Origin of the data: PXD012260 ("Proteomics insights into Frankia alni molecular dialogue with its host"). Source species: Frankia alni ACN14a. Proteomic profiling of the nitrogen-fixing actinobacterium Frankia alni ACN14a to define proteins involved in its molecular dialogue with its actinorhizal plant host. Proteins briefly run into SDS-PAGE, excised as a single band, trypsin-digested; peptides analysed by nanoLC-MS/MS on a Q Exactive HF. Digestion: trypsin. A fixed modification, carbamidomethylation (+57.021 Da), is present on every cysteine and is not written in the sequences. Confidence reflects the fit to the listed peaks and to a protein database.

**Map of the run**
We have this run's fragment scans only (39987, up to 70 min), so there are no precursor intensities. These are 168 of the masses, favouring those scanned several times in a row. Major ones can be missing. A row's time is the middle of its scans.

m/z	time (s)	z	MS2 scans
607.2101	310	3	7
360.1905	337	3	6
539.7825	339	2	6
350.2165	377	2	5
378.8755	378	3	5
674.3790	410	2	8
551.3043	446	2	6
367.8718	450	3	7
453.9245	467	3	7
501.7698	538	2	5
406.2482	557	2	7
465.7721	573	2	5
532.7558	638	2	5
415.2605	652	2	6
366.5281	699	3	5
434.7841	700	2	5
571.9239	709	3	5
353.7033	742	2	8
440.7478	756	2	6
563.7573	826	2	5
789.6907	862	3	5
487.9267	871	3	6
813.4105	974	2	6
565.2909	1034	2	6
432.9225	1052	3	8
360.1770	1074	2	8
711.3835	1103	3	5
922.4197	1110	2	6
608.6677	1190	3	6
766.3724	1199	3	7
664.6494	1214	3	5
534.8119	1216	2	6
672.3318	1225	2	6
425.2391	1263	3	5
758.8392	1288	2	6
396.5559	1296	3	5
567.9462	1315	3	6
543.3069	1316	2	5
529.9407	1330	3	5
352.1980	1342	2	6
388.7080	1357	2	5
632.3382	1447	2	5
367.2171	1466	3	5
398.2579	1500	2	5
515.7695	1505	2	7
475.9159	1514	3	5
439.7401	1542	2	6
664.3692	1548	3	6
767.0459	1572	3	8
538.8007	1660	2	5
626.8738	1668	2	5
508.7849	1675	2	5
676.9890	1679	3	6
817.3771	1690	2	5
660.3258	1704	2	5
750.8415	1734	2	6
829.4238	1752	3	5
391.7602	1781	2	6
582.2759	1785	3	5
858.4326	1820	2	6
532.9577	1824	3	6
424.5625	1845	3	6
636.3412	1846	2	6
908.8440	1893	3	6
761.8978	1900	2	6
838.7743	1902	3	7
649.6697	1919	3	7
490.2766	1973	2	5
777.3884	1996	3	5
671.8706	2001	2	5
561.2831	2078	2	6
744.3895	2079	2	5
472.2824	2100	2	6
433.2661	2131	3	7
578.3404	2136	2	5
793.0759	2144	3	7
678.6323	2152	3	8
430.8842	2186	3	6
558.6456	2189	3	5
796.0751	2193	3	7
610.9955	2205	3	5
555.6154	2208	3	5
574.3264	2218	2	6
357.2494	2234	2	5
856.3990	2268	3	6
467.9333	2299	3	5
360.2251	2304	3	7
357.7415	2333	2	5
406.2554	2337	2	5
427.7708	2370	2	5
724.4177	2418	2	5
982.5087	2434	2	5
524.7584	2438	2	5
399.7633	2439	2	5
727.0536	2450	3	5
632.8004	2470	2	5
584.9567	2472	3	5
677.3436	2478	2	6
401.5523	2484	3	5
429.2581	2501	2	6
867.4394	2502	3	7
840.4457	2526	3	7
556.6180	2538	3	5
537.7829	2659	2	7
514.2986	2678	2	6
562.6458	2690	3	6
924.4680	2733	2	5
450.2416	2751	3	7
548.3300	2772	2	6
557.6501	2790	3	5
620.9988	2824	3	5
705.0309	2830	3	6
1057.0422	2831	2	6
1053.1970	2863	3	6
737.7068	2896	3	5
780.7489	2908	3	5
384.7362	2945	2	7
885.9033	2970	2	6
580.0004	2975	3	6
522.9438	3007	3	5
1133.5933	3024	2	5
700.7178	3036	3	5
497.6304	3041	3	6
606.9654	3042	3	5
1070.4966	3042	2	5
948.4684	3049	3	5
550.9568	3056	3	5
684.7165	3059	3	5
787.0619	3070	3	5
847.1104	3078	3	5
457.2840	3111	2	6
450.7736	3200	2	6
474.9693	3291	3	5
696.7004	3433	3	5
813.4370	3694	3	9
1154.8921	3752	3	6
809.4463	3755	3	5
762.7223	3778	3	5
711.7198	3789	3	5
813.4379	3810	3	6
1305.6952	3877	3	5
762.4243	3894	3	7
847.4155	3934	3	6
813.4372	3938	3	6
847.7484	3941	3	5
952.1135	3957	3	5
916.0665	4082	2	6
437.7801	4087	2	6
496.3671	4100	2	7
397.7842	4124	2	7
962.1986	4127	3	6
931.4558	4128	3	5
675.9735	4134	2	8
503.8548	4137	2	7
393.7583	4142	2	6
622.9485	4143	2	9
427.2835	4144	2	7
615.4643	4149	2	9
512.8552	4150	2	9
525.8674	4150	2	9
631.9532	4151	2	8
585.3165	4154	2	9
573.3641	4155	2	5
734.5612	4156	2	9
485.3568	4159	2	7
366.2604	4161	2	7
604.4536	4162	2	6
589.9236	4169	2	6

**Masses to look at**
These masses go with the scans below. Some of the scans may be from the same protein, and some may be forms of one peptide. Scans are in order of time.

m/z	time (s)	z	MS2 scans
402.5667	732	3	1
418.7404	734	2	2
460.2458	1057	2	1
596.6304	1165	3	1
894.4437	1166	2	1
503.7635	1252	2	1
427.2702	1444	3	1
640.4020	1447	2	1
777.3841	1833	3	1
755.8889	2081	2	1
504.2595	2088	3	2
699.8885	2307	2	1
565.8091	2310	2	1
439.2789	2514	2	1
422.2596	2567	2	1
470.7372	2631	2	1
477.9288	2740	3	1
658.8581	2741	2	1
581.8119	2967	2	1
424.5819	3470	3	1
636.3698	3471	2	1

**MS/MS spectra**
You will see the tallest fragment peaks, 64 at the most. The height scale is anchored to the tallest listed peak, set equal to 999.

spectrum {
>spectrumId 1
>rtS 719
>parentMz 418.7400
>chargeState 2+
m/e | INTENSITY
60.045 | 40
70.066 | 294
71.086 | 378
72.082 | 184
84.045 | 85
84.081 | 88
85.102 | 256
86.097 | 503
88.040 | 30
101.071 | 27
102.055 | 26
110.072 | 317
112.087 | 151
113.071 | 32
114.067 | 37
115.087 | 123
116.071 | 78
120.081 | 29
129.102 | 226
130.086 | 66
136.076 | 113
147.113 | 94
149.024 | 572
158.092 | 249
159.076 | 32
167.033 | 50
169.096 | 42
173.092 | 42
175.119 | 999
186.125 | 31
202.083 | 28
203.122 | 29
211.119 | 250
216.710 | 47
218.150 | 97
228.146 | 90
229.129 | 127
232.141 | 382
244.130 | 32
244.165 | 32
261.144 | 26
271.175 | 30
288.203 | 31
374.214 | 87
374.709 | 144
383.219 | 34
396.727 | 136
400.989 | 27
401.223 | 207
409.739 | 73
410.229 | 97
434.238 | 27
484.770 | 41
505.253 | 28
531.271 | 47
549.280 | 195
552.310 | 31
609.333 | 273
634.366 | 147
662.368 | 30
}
Sequence: ARGYTIR (prob. 99%)
Protein: Glycosyl transferase (FRAAL1237, Q0RRC2)
Peak identities:
175.119,y1
86.097,immonium L/I
609.333,y5
211.119,b2-NH3
158.092,y1-NH3
549.280,b5
112.087,immonium R-NH3
634.366,a6
374.709,y6-NH3²⁺
136.076,immonium Y
410.229,prec-NH3²⁺
228.146,b2
374.214,y6-H2O²⁺
409.739,prec-H2O²⁺
531.271,b5-H2O
383.219,y6²⁺
288.203,y2
552.310,y4
662.368,b6
271.175,y2-NH3

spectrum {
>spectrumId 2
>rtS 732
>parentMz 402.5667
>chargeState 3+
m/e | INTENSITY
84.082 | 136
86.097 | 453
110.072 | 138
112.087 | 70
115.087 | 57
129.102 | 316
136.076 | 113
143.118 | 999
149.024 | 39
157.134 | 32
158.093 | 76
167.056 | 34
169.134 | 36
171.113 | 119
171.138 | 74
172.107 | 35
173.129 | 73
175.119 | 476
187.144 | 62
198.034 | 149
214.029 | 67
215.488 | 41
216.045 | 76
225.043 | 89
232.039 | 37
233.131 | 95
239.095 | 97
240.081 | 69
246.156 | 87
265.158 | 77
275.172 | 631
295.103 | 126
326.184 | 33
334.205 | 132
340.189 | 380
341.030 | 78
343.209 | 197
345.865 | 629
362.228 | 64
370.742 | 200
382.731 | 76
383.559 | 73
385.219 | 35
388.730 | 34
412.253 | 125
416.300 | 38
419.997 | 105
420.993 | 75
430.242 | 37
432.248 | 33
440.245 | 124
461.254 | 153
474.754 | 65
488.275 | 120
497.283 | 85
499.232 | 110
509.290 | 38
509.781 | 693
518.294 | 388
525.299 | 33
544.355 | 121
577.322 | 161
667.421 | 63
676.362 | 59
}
Sequence: GLPDRPARPAR (prob. 99%)
Protein: non-specific serine/threonine protein kinase (FRAAL2647, Q0RMF8)
Peak identities:
143.118,a2
509.781,y9-NH3²⁺
345.865,y9³⁺
175.119,y1
86.097,immonium L/I
518.294,y9²⁺
343.209,y3
461.254,y8-NH3²⁺
334.205,y6²⁺
412.253,y7²⁺
171.113,b2
246.156,y2
158.093,y1-NH3
383.559,y10³⁺
112.087,immonium R-NH3
509.290,y9-H2O²⁺
172.107,y3²⁺
432.248,b8²⁺
326.184,y3-NH3

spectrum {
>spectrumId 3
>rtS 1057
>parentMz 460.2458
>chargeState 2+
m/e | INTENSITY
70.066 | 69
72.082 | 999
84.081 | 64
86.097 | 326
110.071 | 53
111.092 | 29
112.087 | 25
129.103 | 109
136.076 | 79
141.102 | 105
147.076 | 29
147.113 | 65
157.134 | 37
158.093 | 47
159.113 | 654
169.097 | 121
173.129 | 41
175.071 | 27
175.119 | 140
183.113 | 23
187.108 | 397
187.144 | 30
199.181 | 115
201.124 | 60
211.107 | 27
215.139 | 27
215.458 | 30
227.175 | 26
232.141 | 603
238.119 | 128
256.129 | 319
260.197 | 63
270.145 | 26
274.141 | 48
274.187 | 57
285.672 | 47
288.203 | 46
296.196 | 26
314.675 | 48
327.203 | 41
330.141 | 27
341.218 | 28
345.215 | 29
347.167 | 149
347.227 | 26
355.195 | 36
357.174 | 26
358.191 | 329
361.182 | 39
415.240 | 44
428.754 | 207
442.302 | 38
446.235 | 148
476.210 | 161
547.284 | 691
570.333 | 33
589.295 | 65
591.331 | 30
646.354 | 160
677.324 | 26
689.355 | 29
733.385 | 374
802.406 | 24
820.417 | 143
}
Sequence: VSSVTVDGR (prob. 99%)
Protein: Glycosyl transferase (FRAAL1237, Q0RRC2)
Peak identities:
72.082,immonium V
547.284,y5
159.113,a2
232.141,y2
187.108,b2
733.385,y7
358.191,y7-H2O²⁺
256.129,b3-H2O
646.354,y6
347.167,y3
446.235,y4
820.417,y8
175.119,y1
169.097,b2-H2O
201.124,int. VT
274.141,b3
314.675,y6-H2O²⁺
158.093,y1-NH3
173.129,int. VT-CO
355.195,b4-H2O
147.076,int. SS-CO
175.071,int. SS
330.141,y3-NH3
112.087,immonium R-NH3
802.406,y8-H2O
183.113,int. VT-H2O

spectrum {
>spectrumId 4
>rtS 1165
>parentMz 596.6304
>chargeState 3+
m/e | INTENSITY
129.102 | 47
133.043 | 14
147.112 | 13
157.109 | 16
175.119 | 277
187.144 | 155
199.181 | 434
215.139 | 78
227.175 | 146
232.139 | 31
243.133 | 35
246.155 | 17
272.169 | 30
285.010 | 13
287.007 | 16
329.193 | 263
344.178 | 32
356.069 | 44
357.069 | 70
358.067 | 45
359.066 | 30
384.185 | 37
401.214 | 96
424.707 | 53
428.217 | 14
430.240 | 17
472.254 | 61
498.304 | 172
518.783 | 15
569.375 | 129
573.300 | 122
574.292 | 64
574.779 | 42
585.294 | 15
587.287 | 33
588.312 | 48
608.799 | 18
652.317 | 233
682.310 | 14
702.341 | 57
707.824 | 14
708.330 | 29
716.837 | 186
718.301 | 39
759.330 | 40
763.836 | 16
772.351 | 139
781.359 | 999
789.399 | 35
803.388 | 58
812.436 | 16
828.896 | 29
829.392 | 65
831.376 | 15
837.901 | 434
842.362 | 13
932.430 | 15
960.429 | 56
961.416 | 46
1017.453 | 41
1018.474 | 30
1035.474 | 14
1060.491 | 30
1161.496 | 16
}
Sequence: ILEESRQETETAPER (prob. 99%)
Protein: non-specific serine/threonine protein kinase (FRAAL2647, Q0RMF8)
Peak identities:
781.359,y13²⁺
199.181,a2
837.901,y14²⁺
175.119,y1
652.317,y11²⁺
716.837,y12²⁺
227.175,b2
772.351,y13-H2O²⁺
573.300,y5
401.214,y3
215.139,int. LE-CO
829.392,y14-NH3²⁺
472.254,y4
803.388,y7
702.341,y6
384.185,y3-NH3
243.133,int. LE
1060.491,y9
708.330,y12-NH3²⁺
828.896,y14-H2O²⁺
608.799,y10²⁺
157.109,y1-H2O
932.430,y8

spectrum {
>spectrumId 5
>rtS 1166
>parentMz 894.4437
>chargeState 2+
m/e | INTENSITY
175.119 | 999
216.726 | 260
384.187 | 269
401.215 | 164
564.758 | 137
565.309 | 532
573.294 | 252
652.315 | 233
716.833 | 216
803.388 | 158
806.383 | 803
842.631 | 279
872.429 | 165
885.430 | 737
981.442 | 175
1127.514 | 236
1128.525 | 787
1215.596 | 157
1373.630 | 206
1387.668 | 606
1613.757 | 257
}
Same neutral mass as scan 4, in a different charge state and at about the same time. The peaks in common include scan 4's y1, y3, y5, y7, y11²⁺ and y12²⁺.
Sequence: ILEESRQETETAPER (prob. 90%)
Protein: non-specific serine/threonine protein kinase (FRAAL2647, Q0RMF8)
Peak identities:
175.119,y1
885.430,prec-H2O²⁺
1387.668,b12
384.187,y3-NH3
1613.757,b14
573.294,y5
652.315,y11²⁺
716.833,y12²⁺
401.215,y3
803.388,y7
1215.596,b10

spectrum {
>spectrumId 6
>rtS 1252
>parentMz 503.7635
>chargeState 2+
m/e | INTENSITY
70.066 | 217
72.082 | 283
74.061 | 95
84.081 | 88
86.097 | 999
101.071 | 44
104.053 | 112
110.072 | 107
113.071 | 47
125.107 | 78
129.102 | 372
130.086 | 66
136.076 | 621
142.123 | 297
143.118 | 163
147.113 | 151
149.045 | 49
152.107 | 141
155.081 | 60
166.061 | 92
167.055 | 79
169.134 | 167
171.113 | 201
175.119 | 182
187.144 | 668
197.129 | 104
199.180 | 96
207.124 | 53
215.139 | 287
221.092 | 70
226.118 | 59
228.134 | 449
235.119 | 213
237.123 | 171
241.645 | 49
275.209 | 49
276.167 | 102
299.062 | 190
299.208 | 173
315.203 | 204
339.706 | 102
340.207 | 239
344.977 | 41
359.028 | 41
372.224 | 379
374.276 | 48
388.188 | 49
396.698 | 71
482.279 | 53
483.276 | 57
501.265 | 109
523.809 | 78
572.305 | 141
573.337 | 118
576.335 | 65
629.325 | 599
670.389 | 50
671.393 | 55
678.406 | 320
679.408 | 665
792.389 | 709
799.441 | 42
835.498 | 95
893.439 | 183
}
Sequence: LTYGAEGPAK (prob. 99%)
Protein: Glycosyl transferase (FRAAL1237, Q0RRC2)
Peak identities:
86.097,immonium L/I
792.389,y8
187.144,a2
136.076,immonium Y
629.325,y7
372.224,y4
129.102,y1-H2O
215.139,b2
70.066,immonium P
315.203,y3
893.439,y9
147.113,y1
572.305,y6
501.265,y5
197.129,b2-H2O
74.061,immonium T
84.081,immonium K-NH3
396.698,y8²⁺
221.092,int. YG
130.086,y1-NH3
155.081,int. GP
226.118,int. GPA
388.188,y8-NH3²⁺

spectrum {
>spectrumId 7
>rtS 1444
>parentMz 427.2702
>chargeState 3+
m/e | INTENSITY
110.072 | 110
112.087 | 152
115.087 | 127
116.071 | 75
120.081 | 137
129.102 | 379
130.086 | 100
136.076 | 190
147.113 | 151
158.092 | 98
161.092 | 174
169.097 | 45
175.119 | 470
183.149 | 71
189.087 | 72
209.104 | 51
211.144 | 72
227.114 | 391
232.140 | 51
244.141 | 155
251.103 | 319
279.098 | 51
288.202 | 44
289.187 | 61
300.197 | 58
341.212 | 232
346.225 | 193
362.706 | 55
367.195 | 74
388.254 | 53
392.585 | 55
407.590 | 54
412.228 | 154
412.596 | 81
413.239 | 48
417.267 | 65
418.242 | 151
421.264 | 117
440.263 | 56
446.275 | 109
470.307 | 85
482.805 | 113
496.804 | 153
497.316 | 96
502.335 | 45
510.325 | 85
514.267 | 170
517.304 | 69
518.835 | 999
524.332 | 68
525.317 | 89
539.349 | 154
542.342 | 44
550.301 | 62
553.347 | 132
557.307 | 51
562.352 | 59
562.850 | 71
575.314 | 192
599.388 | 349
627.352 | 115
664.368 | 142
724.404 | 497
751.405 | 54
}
Sequence: SRPAIRPTLLR (prob. 99%)
Protein: Glycosyl transferase (FRAAL1237, Q0RRC2)
Peak identities:
518.835,y9²⁺
175.119,y1
227.114,b2-NH3
599.388,y5
341.212,b6²⁺
346.225,y9³⁺
244.141,b2
412.228,b4
496.804,b9²⁺
112.087,immonium R-NH3
553.347,b10²⁺
421.264,prec-H2O³⁺
158.092,y1-NH3
525.317,b5
510.325,y9-NH3²⁺
470.307,y8²⁺
300.197,y5²⁺
440.263,b8²⁺
502.335,y4
169.097,int. PA
288.202,y2

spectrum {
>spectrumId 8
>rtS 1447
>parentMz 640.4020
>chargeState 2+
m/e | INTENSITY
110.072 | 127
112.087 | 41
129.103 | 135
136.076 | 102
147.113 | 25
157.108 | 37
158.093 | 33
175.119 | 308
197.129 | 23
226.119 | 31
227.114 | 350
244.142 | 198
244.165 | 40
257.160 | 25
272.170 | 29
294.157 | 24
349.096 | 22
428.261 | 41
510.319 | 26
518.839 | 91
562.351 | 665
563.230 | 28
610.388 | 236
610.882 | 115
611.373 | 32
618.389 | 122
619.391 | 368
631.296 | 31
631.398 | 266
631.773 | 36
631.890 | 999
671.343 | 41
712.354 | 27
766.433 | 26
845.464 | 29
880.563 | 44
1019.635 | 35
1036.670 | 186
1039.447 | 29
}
Same neutral mass as scan 7, at another charge and at about the same time. Recurring here: scan 7's b2, y1 and y9²⁺.
Sequence: SRPAIRPTLLR (prob. 60%)
Protein: Glycosyl transferase (FRAAL1237, Q0RRC2), if the peptide is right
Peak identities:
631.890,prec-NH3²⁺
227.114,b2-NH3
175.119,y1
631.398,prec-H2O²⁺
244.142,b2
1036.670,y9
518.839,y9²⁺
112.087,immonium R-NH3
157.108,y1-H2O
1019.635,y9-NH3
158.093,y1-NH3
510.319,y9-NH3²⁺

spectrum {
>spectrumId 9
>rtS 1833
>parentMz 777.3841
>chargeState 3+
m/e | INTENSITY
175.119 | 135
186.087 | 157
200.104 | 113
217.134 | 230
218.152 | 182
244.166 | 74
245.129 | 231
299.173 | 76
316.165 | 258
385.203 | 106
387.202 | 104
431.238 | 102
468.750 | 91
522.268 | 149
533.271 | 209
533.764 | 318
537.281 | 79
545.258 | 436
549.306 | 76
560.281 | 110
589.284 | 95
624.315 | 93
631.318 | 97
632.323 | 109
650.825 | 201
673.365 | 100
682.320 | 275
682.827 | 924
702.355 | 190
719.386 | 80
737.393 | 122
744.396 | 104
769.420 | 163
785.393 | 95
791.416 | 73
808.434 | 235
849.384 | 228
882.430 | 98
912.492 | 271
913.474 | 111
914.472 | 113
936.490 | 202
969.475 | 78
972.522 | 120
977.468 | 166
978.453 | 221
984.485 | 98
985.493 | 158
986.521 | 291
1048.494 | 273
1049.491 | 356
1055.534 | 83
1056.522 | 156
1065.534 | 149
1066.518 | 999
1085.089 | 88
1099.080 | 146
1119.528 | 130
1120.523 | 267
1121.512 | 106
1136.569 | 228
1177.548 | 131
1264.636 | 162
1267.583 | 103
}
Sequence: NALTHSLAQEAQPSSIHPDDAK (prob. 99%)
Protein: non-specific serine/threonine protein kinase (FRAAL2647, Q0RMF8)
Peak identities:
1066.518,y10
545.258,y5
1049.491,y10-NH3
533.764,y10²⁺
682.320,y6
1048.494,b10-NH3
808.434,b8
1136.569,b11
533.271,b10²⁺
936.490,b9
218.152,y2
1264.636,b12
186.087,b2
522.268,int. PSSIH
1065.534,b10
1177.548,y11-NH3
1119.528,b11-NH3
737.393,b7
200.104,int. AQ
560.281,b11-NH3²⁺
882.430,y8
589.284,y11-NH3²⁺
624.315,b6
468.750,b9²⁺
719.386,b7-H2O
537.281,b5
969.475,y9
299.173,b3
791.416,b8-NH3

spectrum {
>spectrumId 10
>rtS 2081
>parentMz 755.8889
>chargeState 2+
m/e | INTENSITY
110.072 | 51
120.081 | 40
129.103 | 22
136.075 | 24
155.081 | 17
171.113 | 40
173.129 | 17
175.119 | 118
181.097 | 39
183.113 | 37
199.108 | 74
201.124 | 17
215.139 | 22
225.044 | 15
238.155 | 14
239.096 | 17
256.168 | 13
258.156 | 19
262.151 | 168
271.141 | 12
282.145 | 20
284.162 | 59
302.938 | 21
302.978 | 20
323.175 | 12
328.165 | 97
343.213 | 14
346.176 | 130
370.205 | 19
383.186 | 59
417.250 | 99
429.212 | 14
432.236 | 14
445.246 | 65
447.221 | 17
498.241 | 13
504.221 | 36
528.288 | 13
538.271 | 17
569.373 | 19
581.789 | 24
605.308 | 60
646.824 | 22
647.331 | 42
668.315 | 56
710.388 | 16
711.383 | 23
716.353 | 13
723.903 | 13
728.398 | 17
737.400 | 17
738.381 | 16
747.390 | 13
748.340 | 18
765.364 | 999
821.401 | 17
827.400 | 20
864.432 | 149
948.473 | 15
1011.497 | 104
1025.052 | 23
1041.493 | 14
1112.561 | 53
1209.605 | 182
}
Sequence: LSTPTFVPGPHDSR (prob. 99%)
Protein: Glycosyl transferase (FRAAL1237, Q0RRC2)
Peak identities:
765.364,y7
1209.605,y11
262.151,y2
864.432,y8
346.176,int. PTF
175.119,y1
1011.497,y9
328.165,int. PTF-H2O
199.108,int. TP
445.246,int. PTFV
605.308,y11²⁺
284.162,b3-H2O
383.186,y7²⁺
668.315,y6
1112.561,y10
110.072,immonium H
171.113,int. TP-CO
120.081,immonium F
181.097,int. TP-H2O
183.113,b2-H2O
504.221,int. PGPHD
646.824,y12-H2O²⁺
748.340,y7-NH3
447.221,int. TPTF
155.081,int. PG
173.129,a2
201.124,b2
728.398,b7-H2O

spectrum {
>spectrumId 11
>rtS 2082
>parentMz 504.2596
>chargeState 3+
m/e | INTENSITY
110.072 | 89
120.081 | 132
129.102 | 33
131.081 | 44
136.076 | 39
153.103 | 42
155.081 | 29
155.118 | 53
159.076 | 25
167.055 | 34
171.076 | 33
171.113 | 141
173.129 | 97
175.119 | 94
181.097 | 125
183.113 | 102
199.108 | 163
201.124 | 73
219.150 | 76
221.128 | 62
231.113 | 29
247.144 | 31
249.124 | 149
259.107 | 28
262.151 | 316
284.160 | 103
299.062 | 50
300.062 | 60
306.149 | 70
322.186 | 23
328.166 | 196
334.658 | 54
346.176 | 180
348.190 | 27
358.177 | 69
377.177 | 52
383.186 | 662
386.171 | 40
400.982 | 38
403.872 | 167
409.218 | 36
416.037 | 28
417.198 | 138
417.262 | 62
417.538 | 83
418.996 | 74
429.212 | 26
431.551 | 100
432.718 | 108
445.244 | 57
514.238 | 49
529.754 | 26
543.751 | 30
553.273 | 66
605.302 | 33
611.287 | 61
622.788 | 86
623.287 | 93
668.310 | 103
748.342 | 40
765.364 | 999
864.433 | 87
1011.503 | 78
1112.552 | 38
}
Same neutral mass as scan 10, in a different charge state and at about the same time. The peaks in common include that scan's y2, y6, y7, y7²⁺, y8, y9, y10 and y11²⁺.
Sequence: LSTPTFVPGPHDSR (prob. 99%)
Protein: Glycosyl transferase (FRAAL1237, Q0RRC2)
Peak identities:
765.364,y7
383.186,y7²⁺
262.151,y2
328.166,int. PTF-H2O
346.176,int. PTF
403.872,y11³⁺
199.108,int. TP
249.124,int. TF
171.113,int. TP-CO
120.081,immonium F
181.097,int. TP-H2O
432.718,y8²⁺
668.310,y6
284.160,b3-H2O
183.113,b2-H2O
173.129,a2
175.119,y1
110.072,immonium H
864.433,y8
1011.503,y9
219.150,int. FV-CO
201.124,b2
306.149,y5²⁺
221.128,int. TF-CO
611.287,y5
445.244,int. PTFV
334.658,y6²⁺
377.177,y3
514.238,y4
748.342,y7-NH3
1112.552,y10
605.302,y11²⁺
247.144,int. FV
231.113,int. TF-H2O
155.081,int. PG
348.190,int. TFV

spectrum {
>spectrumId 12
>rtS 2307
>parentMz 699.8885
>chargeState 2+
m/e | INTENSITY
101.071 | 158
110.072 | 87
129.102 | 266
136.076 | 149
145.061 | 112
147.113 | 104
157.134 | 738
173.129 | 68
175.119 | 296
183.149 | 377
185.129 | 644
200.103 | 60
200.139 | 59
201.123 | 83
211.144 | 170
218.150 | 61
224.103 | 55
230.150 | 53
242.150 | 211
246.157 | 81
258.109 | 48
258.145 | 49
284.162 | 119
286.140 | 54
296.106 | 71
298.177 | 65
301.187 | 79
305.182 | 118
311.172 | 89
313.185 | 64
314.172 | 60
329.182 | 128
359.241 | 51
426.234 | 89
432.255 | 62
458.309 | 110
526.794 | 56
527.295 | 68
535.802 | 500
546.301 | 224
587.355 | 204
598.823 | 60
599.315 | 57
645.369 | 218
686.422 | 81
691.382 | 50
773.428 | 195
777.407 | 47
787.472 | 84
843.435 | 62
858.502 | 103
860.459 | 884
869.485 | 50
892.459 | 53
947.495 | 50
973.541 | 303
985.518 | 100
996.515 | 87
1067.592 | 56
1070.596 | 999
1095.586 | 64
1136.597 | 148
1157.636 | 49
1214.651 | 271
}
Sequence: ALGSPISQVNSVAR (prob. 99%)
Protein: non-specific serine/threonine protein kinase (FRAAL2647, Q0RMF8)
Peak identities:
1070.596,y10
860.459,y8
157.134,a2
185.129,b2
535.802,y10²⁺
183.149,int. PI-CO
973.541,y9
175.119,y1
1214.651,y12
546.301,y5
645.369,y6
242.150,b3
773.428,y7
211.144,int. PI
101.071,immonium Q
1136.597,b12-NH3
329.182,b4
145.061,int. GS
311.172,b4-H2O
426.234,b5
201.123,int. IS
246.157,y2
301.187,a4
527.295,y10-H2O²⁺ 13C
173.129,int. IS-CO
298.177,int. SPI
843.435,y8-NH3
432.255,y4
598.823,y12-H2O²⁺
599.315,y12-NH3²⁺
526.794,y10-H2O²⁺
691.382,prec-NH3²⁺
1157.636,y11
258.145,int. LGS

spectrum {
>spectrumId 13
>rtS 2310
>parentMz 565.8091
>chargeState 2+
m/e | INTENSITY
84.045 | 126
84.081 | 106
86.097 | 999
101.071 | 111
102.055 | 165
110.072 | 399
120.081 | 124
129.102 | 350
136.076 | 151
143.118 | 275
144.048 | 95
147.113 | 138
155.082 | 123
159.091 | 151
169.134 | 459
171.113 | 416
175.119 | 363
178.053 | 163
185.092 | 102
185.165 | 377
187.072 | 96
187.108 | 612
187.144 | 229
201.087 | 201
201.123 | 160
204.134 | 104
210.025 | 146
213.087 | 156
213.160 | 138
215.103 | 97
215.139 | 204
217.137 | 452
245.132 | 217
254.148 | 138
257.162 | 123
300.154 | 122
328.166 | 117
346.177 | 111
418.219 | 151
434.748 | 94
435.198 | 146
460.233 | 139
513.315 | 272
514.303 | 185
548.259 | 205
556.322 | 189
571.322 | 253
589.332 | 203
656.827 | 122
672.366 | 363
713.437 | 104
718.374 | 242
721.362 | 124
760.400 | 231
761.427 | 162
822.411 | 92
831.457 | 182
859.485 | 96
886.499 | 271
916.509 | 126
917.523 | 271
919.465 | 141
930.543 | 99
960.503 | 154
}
Sequence: VAELEAELTR (prob. 99%)
Protein: Uncharacterized protein (FRAAL5797, Q0RDN7)
Peak identities:
86.097,immonium L/I
171.113,b2
175.119,y1
143.118,a2
571.322,y5-H2O
718.374,y6
589.332,y5
831.457,y7
102.055,immonium E
960.503,y8
84.045,immonium E-H2O
300.154,b3

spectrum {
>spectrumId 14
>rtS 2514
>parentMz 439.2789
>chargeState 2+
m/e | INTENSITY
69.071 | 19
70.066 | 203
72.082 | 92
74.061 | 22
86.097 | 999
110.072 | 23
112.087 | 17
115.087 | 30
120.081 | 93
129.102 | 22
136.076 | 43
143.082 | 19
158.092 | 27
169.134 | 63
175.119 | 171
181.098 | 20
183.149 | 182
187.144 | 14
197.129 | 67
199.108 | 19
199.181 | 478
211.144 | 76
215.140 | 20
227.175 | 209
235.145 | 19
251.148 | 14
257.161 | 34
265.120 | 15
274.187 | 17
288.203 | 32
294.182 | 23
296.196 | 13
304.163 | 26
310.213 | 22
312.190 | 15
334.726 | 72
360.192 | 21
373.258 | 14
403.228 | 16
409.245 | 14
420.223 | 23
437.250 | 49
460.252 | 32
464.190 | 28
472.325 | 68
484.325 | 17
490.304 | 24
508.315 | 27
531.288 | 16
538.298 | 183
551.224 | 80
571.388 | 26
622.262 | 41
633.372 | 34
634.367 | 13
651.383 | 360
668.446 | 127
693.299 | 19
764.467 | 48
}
Sequence: ILLTYVR (prob. 99%)
Protein: non-specific serine/threonine protein kinase (FRAAL2647, Q0RMF8)
Peak identities:
86.097,immonium L/I
199.181,a2
651.383,y5
227.175,b2
538.298,y4
175.119,y1
72.082,immonium V
437.250,y3
764.467,y6
136.076,immonium Y
633.372,y5-H2O
257.161,y2-NH3
158.092,y1-NH3
420.223,y3-NH3
74.061,immonium T
215.140,int. LT
274.187,y2
112.087,immonium R-NH3
265.120,int. TY
187.144,int. LT-CO
Probable co-eluting peptide: VPLPTLAASCER/3 at m/z 438.57, with b2 197.129, y2 304.163, b3 310.213, y3 464.190, b5 508.315, y4 551.224, y5 622.262, y6 693.299

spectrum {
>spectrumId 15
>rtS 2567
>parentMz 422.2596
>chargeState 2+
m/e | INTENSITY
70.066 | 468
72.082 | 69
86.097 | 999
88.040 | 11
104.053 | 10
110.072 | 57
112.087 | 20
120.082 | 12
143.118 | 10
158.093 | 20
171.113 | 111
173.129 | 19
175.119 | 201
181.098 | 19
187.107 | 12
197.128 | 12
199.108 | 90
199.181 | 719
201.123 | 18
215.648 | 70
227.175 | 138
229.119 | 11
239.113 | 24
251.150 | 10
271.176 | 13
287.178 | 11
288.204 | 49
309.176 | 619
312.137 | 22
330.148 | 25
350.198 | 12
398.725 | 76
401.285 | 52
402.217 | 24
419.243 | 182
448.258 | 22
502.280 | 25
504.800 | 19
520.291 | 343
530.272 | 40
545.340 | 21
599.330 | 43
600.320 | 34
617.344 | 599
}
Sequence: LLPTMLR (prob. 99%)
Protein: Glycosyl transferase (FRAAL1237, Q0RRC2)
Peak identities:
86.097,immonium L/I
199.181,a2
309.176,y5²⁺
617.344,y5
70.066,immonium P
520.291,y4
175.119,y1
419.243,y3
227.175,b2
171.113,int. PT-CO
199.108,int. PT
288.204,y2
599.330,y5-H2O
600.320,y5-NH3
330.148,int. PTM
502.280,y4-H2O
402.217,y3-NH3
312.137,int. PTM-H2O
112.087,immonium R-NH3
158.093,y1-NH3
181.098,int. PT-H2O
271.176,y2-NH3
104.053,immonium M

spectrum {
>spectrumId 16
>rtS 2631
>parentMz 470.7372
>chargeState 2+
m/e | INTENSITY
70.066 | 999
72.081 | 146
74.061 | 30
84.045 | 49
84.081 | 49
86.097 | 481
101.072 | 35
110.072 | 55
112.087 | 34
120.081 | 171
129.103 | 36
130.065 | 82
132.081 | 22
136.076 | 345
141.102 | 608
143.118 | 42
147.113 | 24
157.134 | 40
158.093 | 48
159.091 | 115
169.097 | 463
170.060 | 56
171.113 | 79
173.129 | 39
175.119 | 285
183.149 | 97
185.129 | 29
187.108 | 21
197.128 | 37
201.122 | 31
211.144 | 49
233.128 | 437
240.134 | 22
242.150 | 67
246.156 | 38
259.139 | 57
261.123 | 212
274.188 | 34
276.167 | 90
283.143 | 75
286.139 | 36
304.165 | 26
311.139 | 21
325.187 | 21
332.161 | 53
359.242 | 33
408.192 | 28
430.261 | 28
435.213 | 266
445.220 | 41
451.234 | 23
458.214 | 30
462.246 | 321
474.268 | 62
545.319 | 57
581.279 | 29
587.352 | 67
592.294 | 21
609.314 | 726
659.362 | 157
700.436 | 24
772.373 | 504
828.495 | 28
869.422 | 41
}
Sequence: APYFWTR (prob. 99%)
Protein: Glycosyl transferase (FRAAL1237, Q0RRC2)
Peak identities:
70.066,immonium P
609.314,y4
141.102,a2
772.373,y5
169.097,b2
233.128,int. PY-CO
136.076,immonium Y
462.246,y3
175.119,y1
261.123,int. PY
120.081,immonium F
159.091,immonium W
276.167,y2
283.143,int. YF-CO
259.139,y2-NH3
332.161,b3
158.093,y1-NH3
445.220,y3-NH3
112.087,immonium R-NH3
74.061,immonium T
408.192,int. PYF
304.165,a3
311.139,int. YF
Probable co-eluting peptide: LGALLAEVR/2 at m/z 471.29, with b2 171.113, b3 242.150, y2 274.188, y4 474.268, y5 587.352, y6 700.436, y8 828.495

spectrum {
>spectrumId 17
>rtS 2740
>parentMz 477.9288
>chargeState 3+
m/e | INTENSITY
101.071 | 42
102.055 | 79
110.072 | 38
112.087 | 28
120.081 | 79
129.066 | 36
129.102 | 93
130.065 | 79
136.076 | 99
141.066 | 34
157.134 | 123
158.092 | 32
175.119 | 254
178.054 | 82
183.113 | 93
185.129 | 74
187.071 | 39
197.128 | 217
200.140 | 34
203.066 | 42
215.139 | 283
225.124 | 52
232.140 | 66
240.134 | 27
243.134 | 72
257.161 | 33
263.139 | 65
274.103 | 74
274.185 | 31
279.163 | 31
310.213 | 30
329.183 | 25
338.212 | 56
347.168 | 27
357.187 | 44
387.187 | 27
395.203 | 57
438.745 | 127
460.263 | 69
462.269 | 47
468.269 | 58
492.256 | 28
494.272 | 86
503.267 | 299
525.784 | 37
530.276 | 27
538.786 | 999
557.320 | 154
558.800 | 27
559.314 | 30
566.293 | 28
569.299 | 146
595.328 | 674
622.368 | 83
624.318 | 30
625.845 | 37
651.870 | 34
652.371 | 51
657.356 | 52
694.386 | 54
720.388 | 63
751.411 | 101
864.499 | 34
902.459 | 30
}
Sequence: ELLAERYPWVR (prob. 99%)
Protein: Glycosyl transferase (FRAAL1237, Q0RRC2)
Peak identities:
538.786,y8²⁺
595.328,y9²⁺
503.267,y7²⁺
215.139,a2
175.119,y1
557.320,y4
438.745,y6²⁺
157.134,int. LA-CO
136.076,immonium Y
102.055,a1
185.129,int. LA
243.134,b2
460.263,y3
720.388,y5
694.386,b6-H2O
225.124,b2-H2O
652.371,y10²⁺ 13C
357.187,int. AER
651.870,y10²⁺
257.161,y2-NH3
158.092,y1-NH3
274.185,y2
279.163,y4²⁺
112.087,immonium R-NH3
530.276,y8-NH3²⁺

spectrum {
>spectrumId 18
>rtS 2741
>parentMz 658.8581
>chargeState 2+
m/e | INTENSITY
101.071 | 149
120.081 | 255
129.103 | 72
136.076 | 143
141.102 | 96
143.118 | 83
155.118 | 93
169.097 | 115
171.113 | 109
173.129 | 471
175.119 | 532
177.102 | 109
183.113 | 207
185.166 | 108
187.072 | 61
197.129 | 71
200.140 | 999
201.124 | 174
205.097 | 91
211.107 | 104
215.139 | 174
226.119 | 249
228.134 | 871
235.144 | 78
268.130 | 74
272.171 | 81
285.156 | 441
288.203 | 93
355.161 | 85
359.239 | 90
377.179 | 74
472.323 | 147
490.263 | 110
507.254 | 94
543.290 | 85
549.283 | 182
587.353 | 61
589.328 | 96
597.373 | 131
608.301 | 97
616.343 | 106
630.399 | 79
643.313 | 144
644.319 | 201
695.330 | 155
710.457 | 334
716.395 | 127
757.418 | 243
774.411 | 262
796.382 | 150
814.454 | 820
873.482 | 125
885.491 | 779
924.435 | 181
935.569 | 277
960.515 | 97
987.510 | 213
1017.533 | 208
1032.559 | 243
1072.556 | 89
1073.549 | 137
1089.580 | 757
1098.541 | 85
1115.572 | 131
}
Sequence: NLGFAGGNNLALR (prob. 99%)
Protein: Glycosyl transferase (FRAAL1237, Q0RRC2)
Peak identities:
200.140,a2
228.134,b2
814.454,y8
885.491,y9
1089.580,y11
175.119,y1
285.156,b3
120.081,immonium F
1032.559,y10
472.323,y4
171.113,int. LG
177.102,int. GF-CO
211.107,b2-NH3
288.203,y2
205.097,int. GF
359.239,y3
1072.556,y11-NH3
143.118,int. LG-CO
268.130,b3-NH3
Probable co-eluting peptide: RLEVVLPAGLGATSTSSASR/3 at m/z 658.03, with y5 507.254, b5 597.373, y6 608.301, y7 695.330, b6 710.457, y8 796.382, y10 924.435, b9 935.569

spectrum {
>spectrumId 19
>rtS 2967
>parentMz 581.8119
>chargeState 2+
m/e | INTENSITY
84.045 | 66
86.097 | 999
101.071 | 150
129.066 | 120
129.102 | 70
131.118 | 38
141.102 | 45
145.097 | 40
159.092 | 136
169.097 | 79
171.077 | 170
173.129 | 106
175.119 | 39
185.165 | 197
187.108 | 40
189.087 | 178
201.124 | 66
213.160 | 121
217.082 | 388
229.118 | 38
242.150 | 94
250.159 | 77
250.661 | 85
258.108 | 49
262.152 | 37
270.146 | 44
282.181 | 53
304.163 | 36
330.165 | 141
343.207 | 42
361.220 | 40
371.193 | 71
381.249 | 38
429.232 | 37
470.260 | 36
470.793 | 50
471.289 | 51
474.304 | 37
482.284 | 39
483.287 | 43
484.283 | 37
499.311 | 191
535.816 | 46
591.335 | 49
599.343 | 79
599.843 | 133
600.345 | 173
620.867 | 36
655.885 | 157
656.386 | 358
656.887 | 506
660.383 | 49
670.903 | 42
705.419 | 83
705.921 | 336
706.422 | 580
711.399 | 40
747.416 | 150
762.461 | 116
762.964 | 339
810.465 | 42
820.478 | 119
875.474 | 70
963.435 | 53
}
Sequence: SSLQSWLVSR (prob. 98%)
Protein: Glycosyl transferase (FRAAL1237, Q0RRC2)
Peak identities:
86.097,immonium L/I
101.071,immonium Q
747.416,y6
159.092,immonium W
875.474,y7
84.045,immonium Q-NH3
660.383,y5
270.146,b3-H2O
343.207,y3-H2O
361.220,y3
175.119,y1
474.304,y4
262.152,y2
429.232,y7-H2O²⁺

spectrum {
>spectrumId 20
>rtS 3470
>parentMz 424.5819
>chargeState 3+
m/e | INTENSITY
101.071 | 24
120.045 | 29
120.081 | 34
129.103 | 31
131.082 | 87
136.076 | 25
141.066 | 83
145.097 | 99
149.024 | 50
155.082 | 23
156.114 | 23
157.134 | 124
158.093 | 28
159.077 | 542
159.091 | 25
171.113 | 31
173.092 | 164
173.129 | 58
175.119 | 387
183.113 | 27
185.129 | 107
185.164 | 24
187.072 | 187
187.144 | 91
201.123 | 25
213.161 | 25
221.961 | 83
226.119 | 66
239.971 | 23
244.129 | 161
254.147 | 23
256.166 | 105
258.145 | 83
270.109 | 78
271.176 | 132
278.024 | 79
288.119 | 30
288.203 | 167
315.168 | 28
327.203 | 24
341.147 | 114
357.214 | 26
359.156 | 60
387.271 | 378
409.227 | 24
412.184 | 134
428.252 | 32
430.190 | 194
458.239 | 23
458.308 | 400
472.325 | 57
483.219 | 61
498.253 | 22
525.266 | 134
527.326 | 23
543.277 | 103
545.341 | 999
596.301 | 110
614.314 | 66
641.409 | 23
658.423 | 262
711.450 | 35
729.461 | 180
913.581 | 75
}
Sequence: DATAALALSAVLR (prob. 99%)
Protein: Glycosyl transferase (FRAAL1237, Q0RRC2)
Peak identities:
545.341,y5
159.077,a2
458.308,y4
175.119,y1
387.271,y3
658.423,y6
430.190,b5
187.072,b2
729.461,y7
288.203,y2
173.092,int. AT
244.129,int. ATA
412.184,b5-H2O
525.266,b6-H2O
271.176,y2-NH3
157.134,int. AL-CO
341.147,b4-H2O
596.301,b7-H2O
185.129,int. AL
256.166,int. AAL
543.277,b6
145.097,int. AT-CO
258.145,int. SAV
270.109,b3-H2O
913.581,y9
614.314,b7
226.119,int. ATA-H2O
359.156,b4
173.129,int. LS-CO
711.450,y7-H2O
171.113,int. AV
288.119,b3
315.168,int. ATAA
158.093,y1-NH3
183.113,int. LS-H2O
357.214,int. TAAL
213.161,int. VL
201.123,int. LS
327.203,int. AALA
185.164,int. VL-CO
527.326,y5-H2O
155.082,int. AT-H2O

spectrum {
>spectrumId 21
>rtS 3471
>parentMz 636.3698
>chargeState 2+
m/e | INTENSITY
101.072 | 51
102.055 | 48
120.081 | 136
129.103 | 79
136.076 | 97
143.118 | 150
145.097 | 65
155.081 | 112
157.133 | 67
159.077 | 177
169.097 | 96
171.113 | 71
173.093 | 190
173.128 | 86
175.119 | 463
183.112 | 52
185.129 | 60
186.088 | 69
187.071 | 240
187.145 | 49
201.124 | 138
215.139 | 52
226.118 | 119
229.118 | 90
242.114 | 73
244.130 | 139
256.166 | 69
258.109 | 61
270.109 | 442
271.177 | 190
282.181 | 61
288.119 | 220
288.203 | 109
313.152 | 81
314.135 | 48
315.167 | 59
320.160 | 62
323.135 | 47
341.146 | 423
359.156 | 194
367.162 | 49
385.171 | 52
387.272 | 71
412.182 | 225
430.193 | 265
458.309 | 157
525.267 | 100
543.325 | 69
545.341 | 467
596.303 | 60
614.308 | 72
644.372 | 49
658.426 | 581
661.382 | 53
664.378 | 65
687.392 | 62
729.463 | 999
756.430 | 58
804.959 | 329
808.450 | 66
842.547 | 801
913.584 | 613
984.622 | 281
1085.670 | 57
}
The same neutral mass as scan 20, at another charge and at about the same time. Recurring here: scan 20's y1, y2, y3, y4, y5, y6, y7 and y9.
Sequence: DATAALALSAVLR (prob. 99%)
Protein: Glycosyl transferase (FRAAL1237, Q0RRC2)
Peak identities:
729.463,y7
842.547,y8
913.584,y9
658.426,y6
545.341,y5
175.119,y1
270.109,b3-H2O
341.146,b4-H2O
984.622,y10
430.193,b5
187.071,b2
412.182,b5-H2O
288.119,b3
359.156,b4
271.177,y2-NH3
173.093,int. AT
159.077,a2
458.309,y4
143.118,int. AV-CO
244.130,int. ATA
201.124,int. LS
226.118,int. ATA-H2O
155.081,int. AT-H2O
288.203,y2
525.267,b6-H2O
173.128,int. LS-CO
387.272,y3
171.113,int. AV
256.166,int. AAL
157.133,int. AL-CO
145.097,int. AT-CO
185.129,int. AL
596.303,b7-H2O
315.167,int. ATAA
1085.670,y11
183.112,int. LS-H2O

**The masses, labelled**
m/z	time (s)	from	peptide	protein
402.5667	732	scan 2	GLPDRPARPAR	non-specific serine/threonine protein kinase (Q0RMF8)
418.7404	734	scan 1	ARGYTIR	Glycosyl transferase (Q0RRC2)
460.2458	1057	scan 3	VSSVTVDGR	Glycosyl transferase (Q0RRC2)
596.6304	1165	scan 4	ILEESRQETETAPER	non-specific serine/threonine protein kinase (Q0RMF8)
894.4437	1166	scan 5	ILEESRQETETAPER	non-specific serine/threonine protein kinase (Q0RMF8)
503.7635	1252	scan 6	LTYGAEGPAK	Glycosyl transferase (Q0RRC2)
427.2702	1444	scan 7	SRPAIRPTLLR	Glycosyl transferase (Q0RRC2)
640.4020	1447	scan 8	SRPAIRPTLLR (uncertain)	Glycosyl transferase (Q0RRC2), if the peptide is right
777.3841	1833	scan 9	NALTHSLAQEAQPSSIHPDDAK	non-specific serine/threonine protein kinase (Q0RMF8)
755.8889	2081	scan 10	LSTPTFVPGPHDSR	Glycosyl transferase (Q0RRC2)
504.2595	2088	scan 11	LSTPTFVPGPHDSR	Glycosyl transferase (Q0RRC2)
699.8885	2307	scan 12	ALGSPISQVNSVAR	non-specific serine/threonine protein kinase (Q0RMF8)
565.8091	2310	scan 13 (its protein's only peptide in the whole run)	VAELEAELTR	Uncharacterized protein (Q0RDN7) (rests on one peptide)
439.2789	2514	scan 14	ILLTYVR	non-specific serine/threonine protein kinase (Q0RMF8)
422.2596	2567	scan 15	LLPTMLR	Glycosyl transferase (Q0RRC2)
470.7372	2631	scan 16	APYFWTR	Glycosyl transferase (Q0RRC2)
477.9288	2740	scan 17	ELLAERYPWVR	Glycosyl transferase (Q0RRC2)
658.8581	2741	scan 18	NLGFAGGNNLALR	Glycosyl transferase (Q0RRC2)
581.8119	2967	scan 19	SSLQSWLVSR	Glycosyl transferase (Q0RRC2)
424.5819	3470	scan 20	DATAALALSAVLR	Glycosyl transferase (Q0RRC2)
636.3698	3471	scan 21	DATAALALSAVLR	Glycosyl transferase (Q0RRC2)

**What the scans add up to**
- Scans 1, 3, 6, 7, 10, 11, 15, 16, 17, 18, 19, 20 and 21: 11 peptides of Glycosyl transferase (FRAAL1237, Q0RRC2). These scans cover residues 75-85, 92-104, 158-171, 177-185, 196-212, 354-360, 397-409, 430-440, 450-456 and 470-479 of its 479 residues. Scan 8 may belong here too.
- Scans 2, 4, 5, 9, 12 and 14: 5 peptides of non-specific serine/threonine protein kinase (FRAAL2647, Q0RMF8). These scans cover residues 96-109, 188-198, 228-234 and 714-750 of its 1286 residues.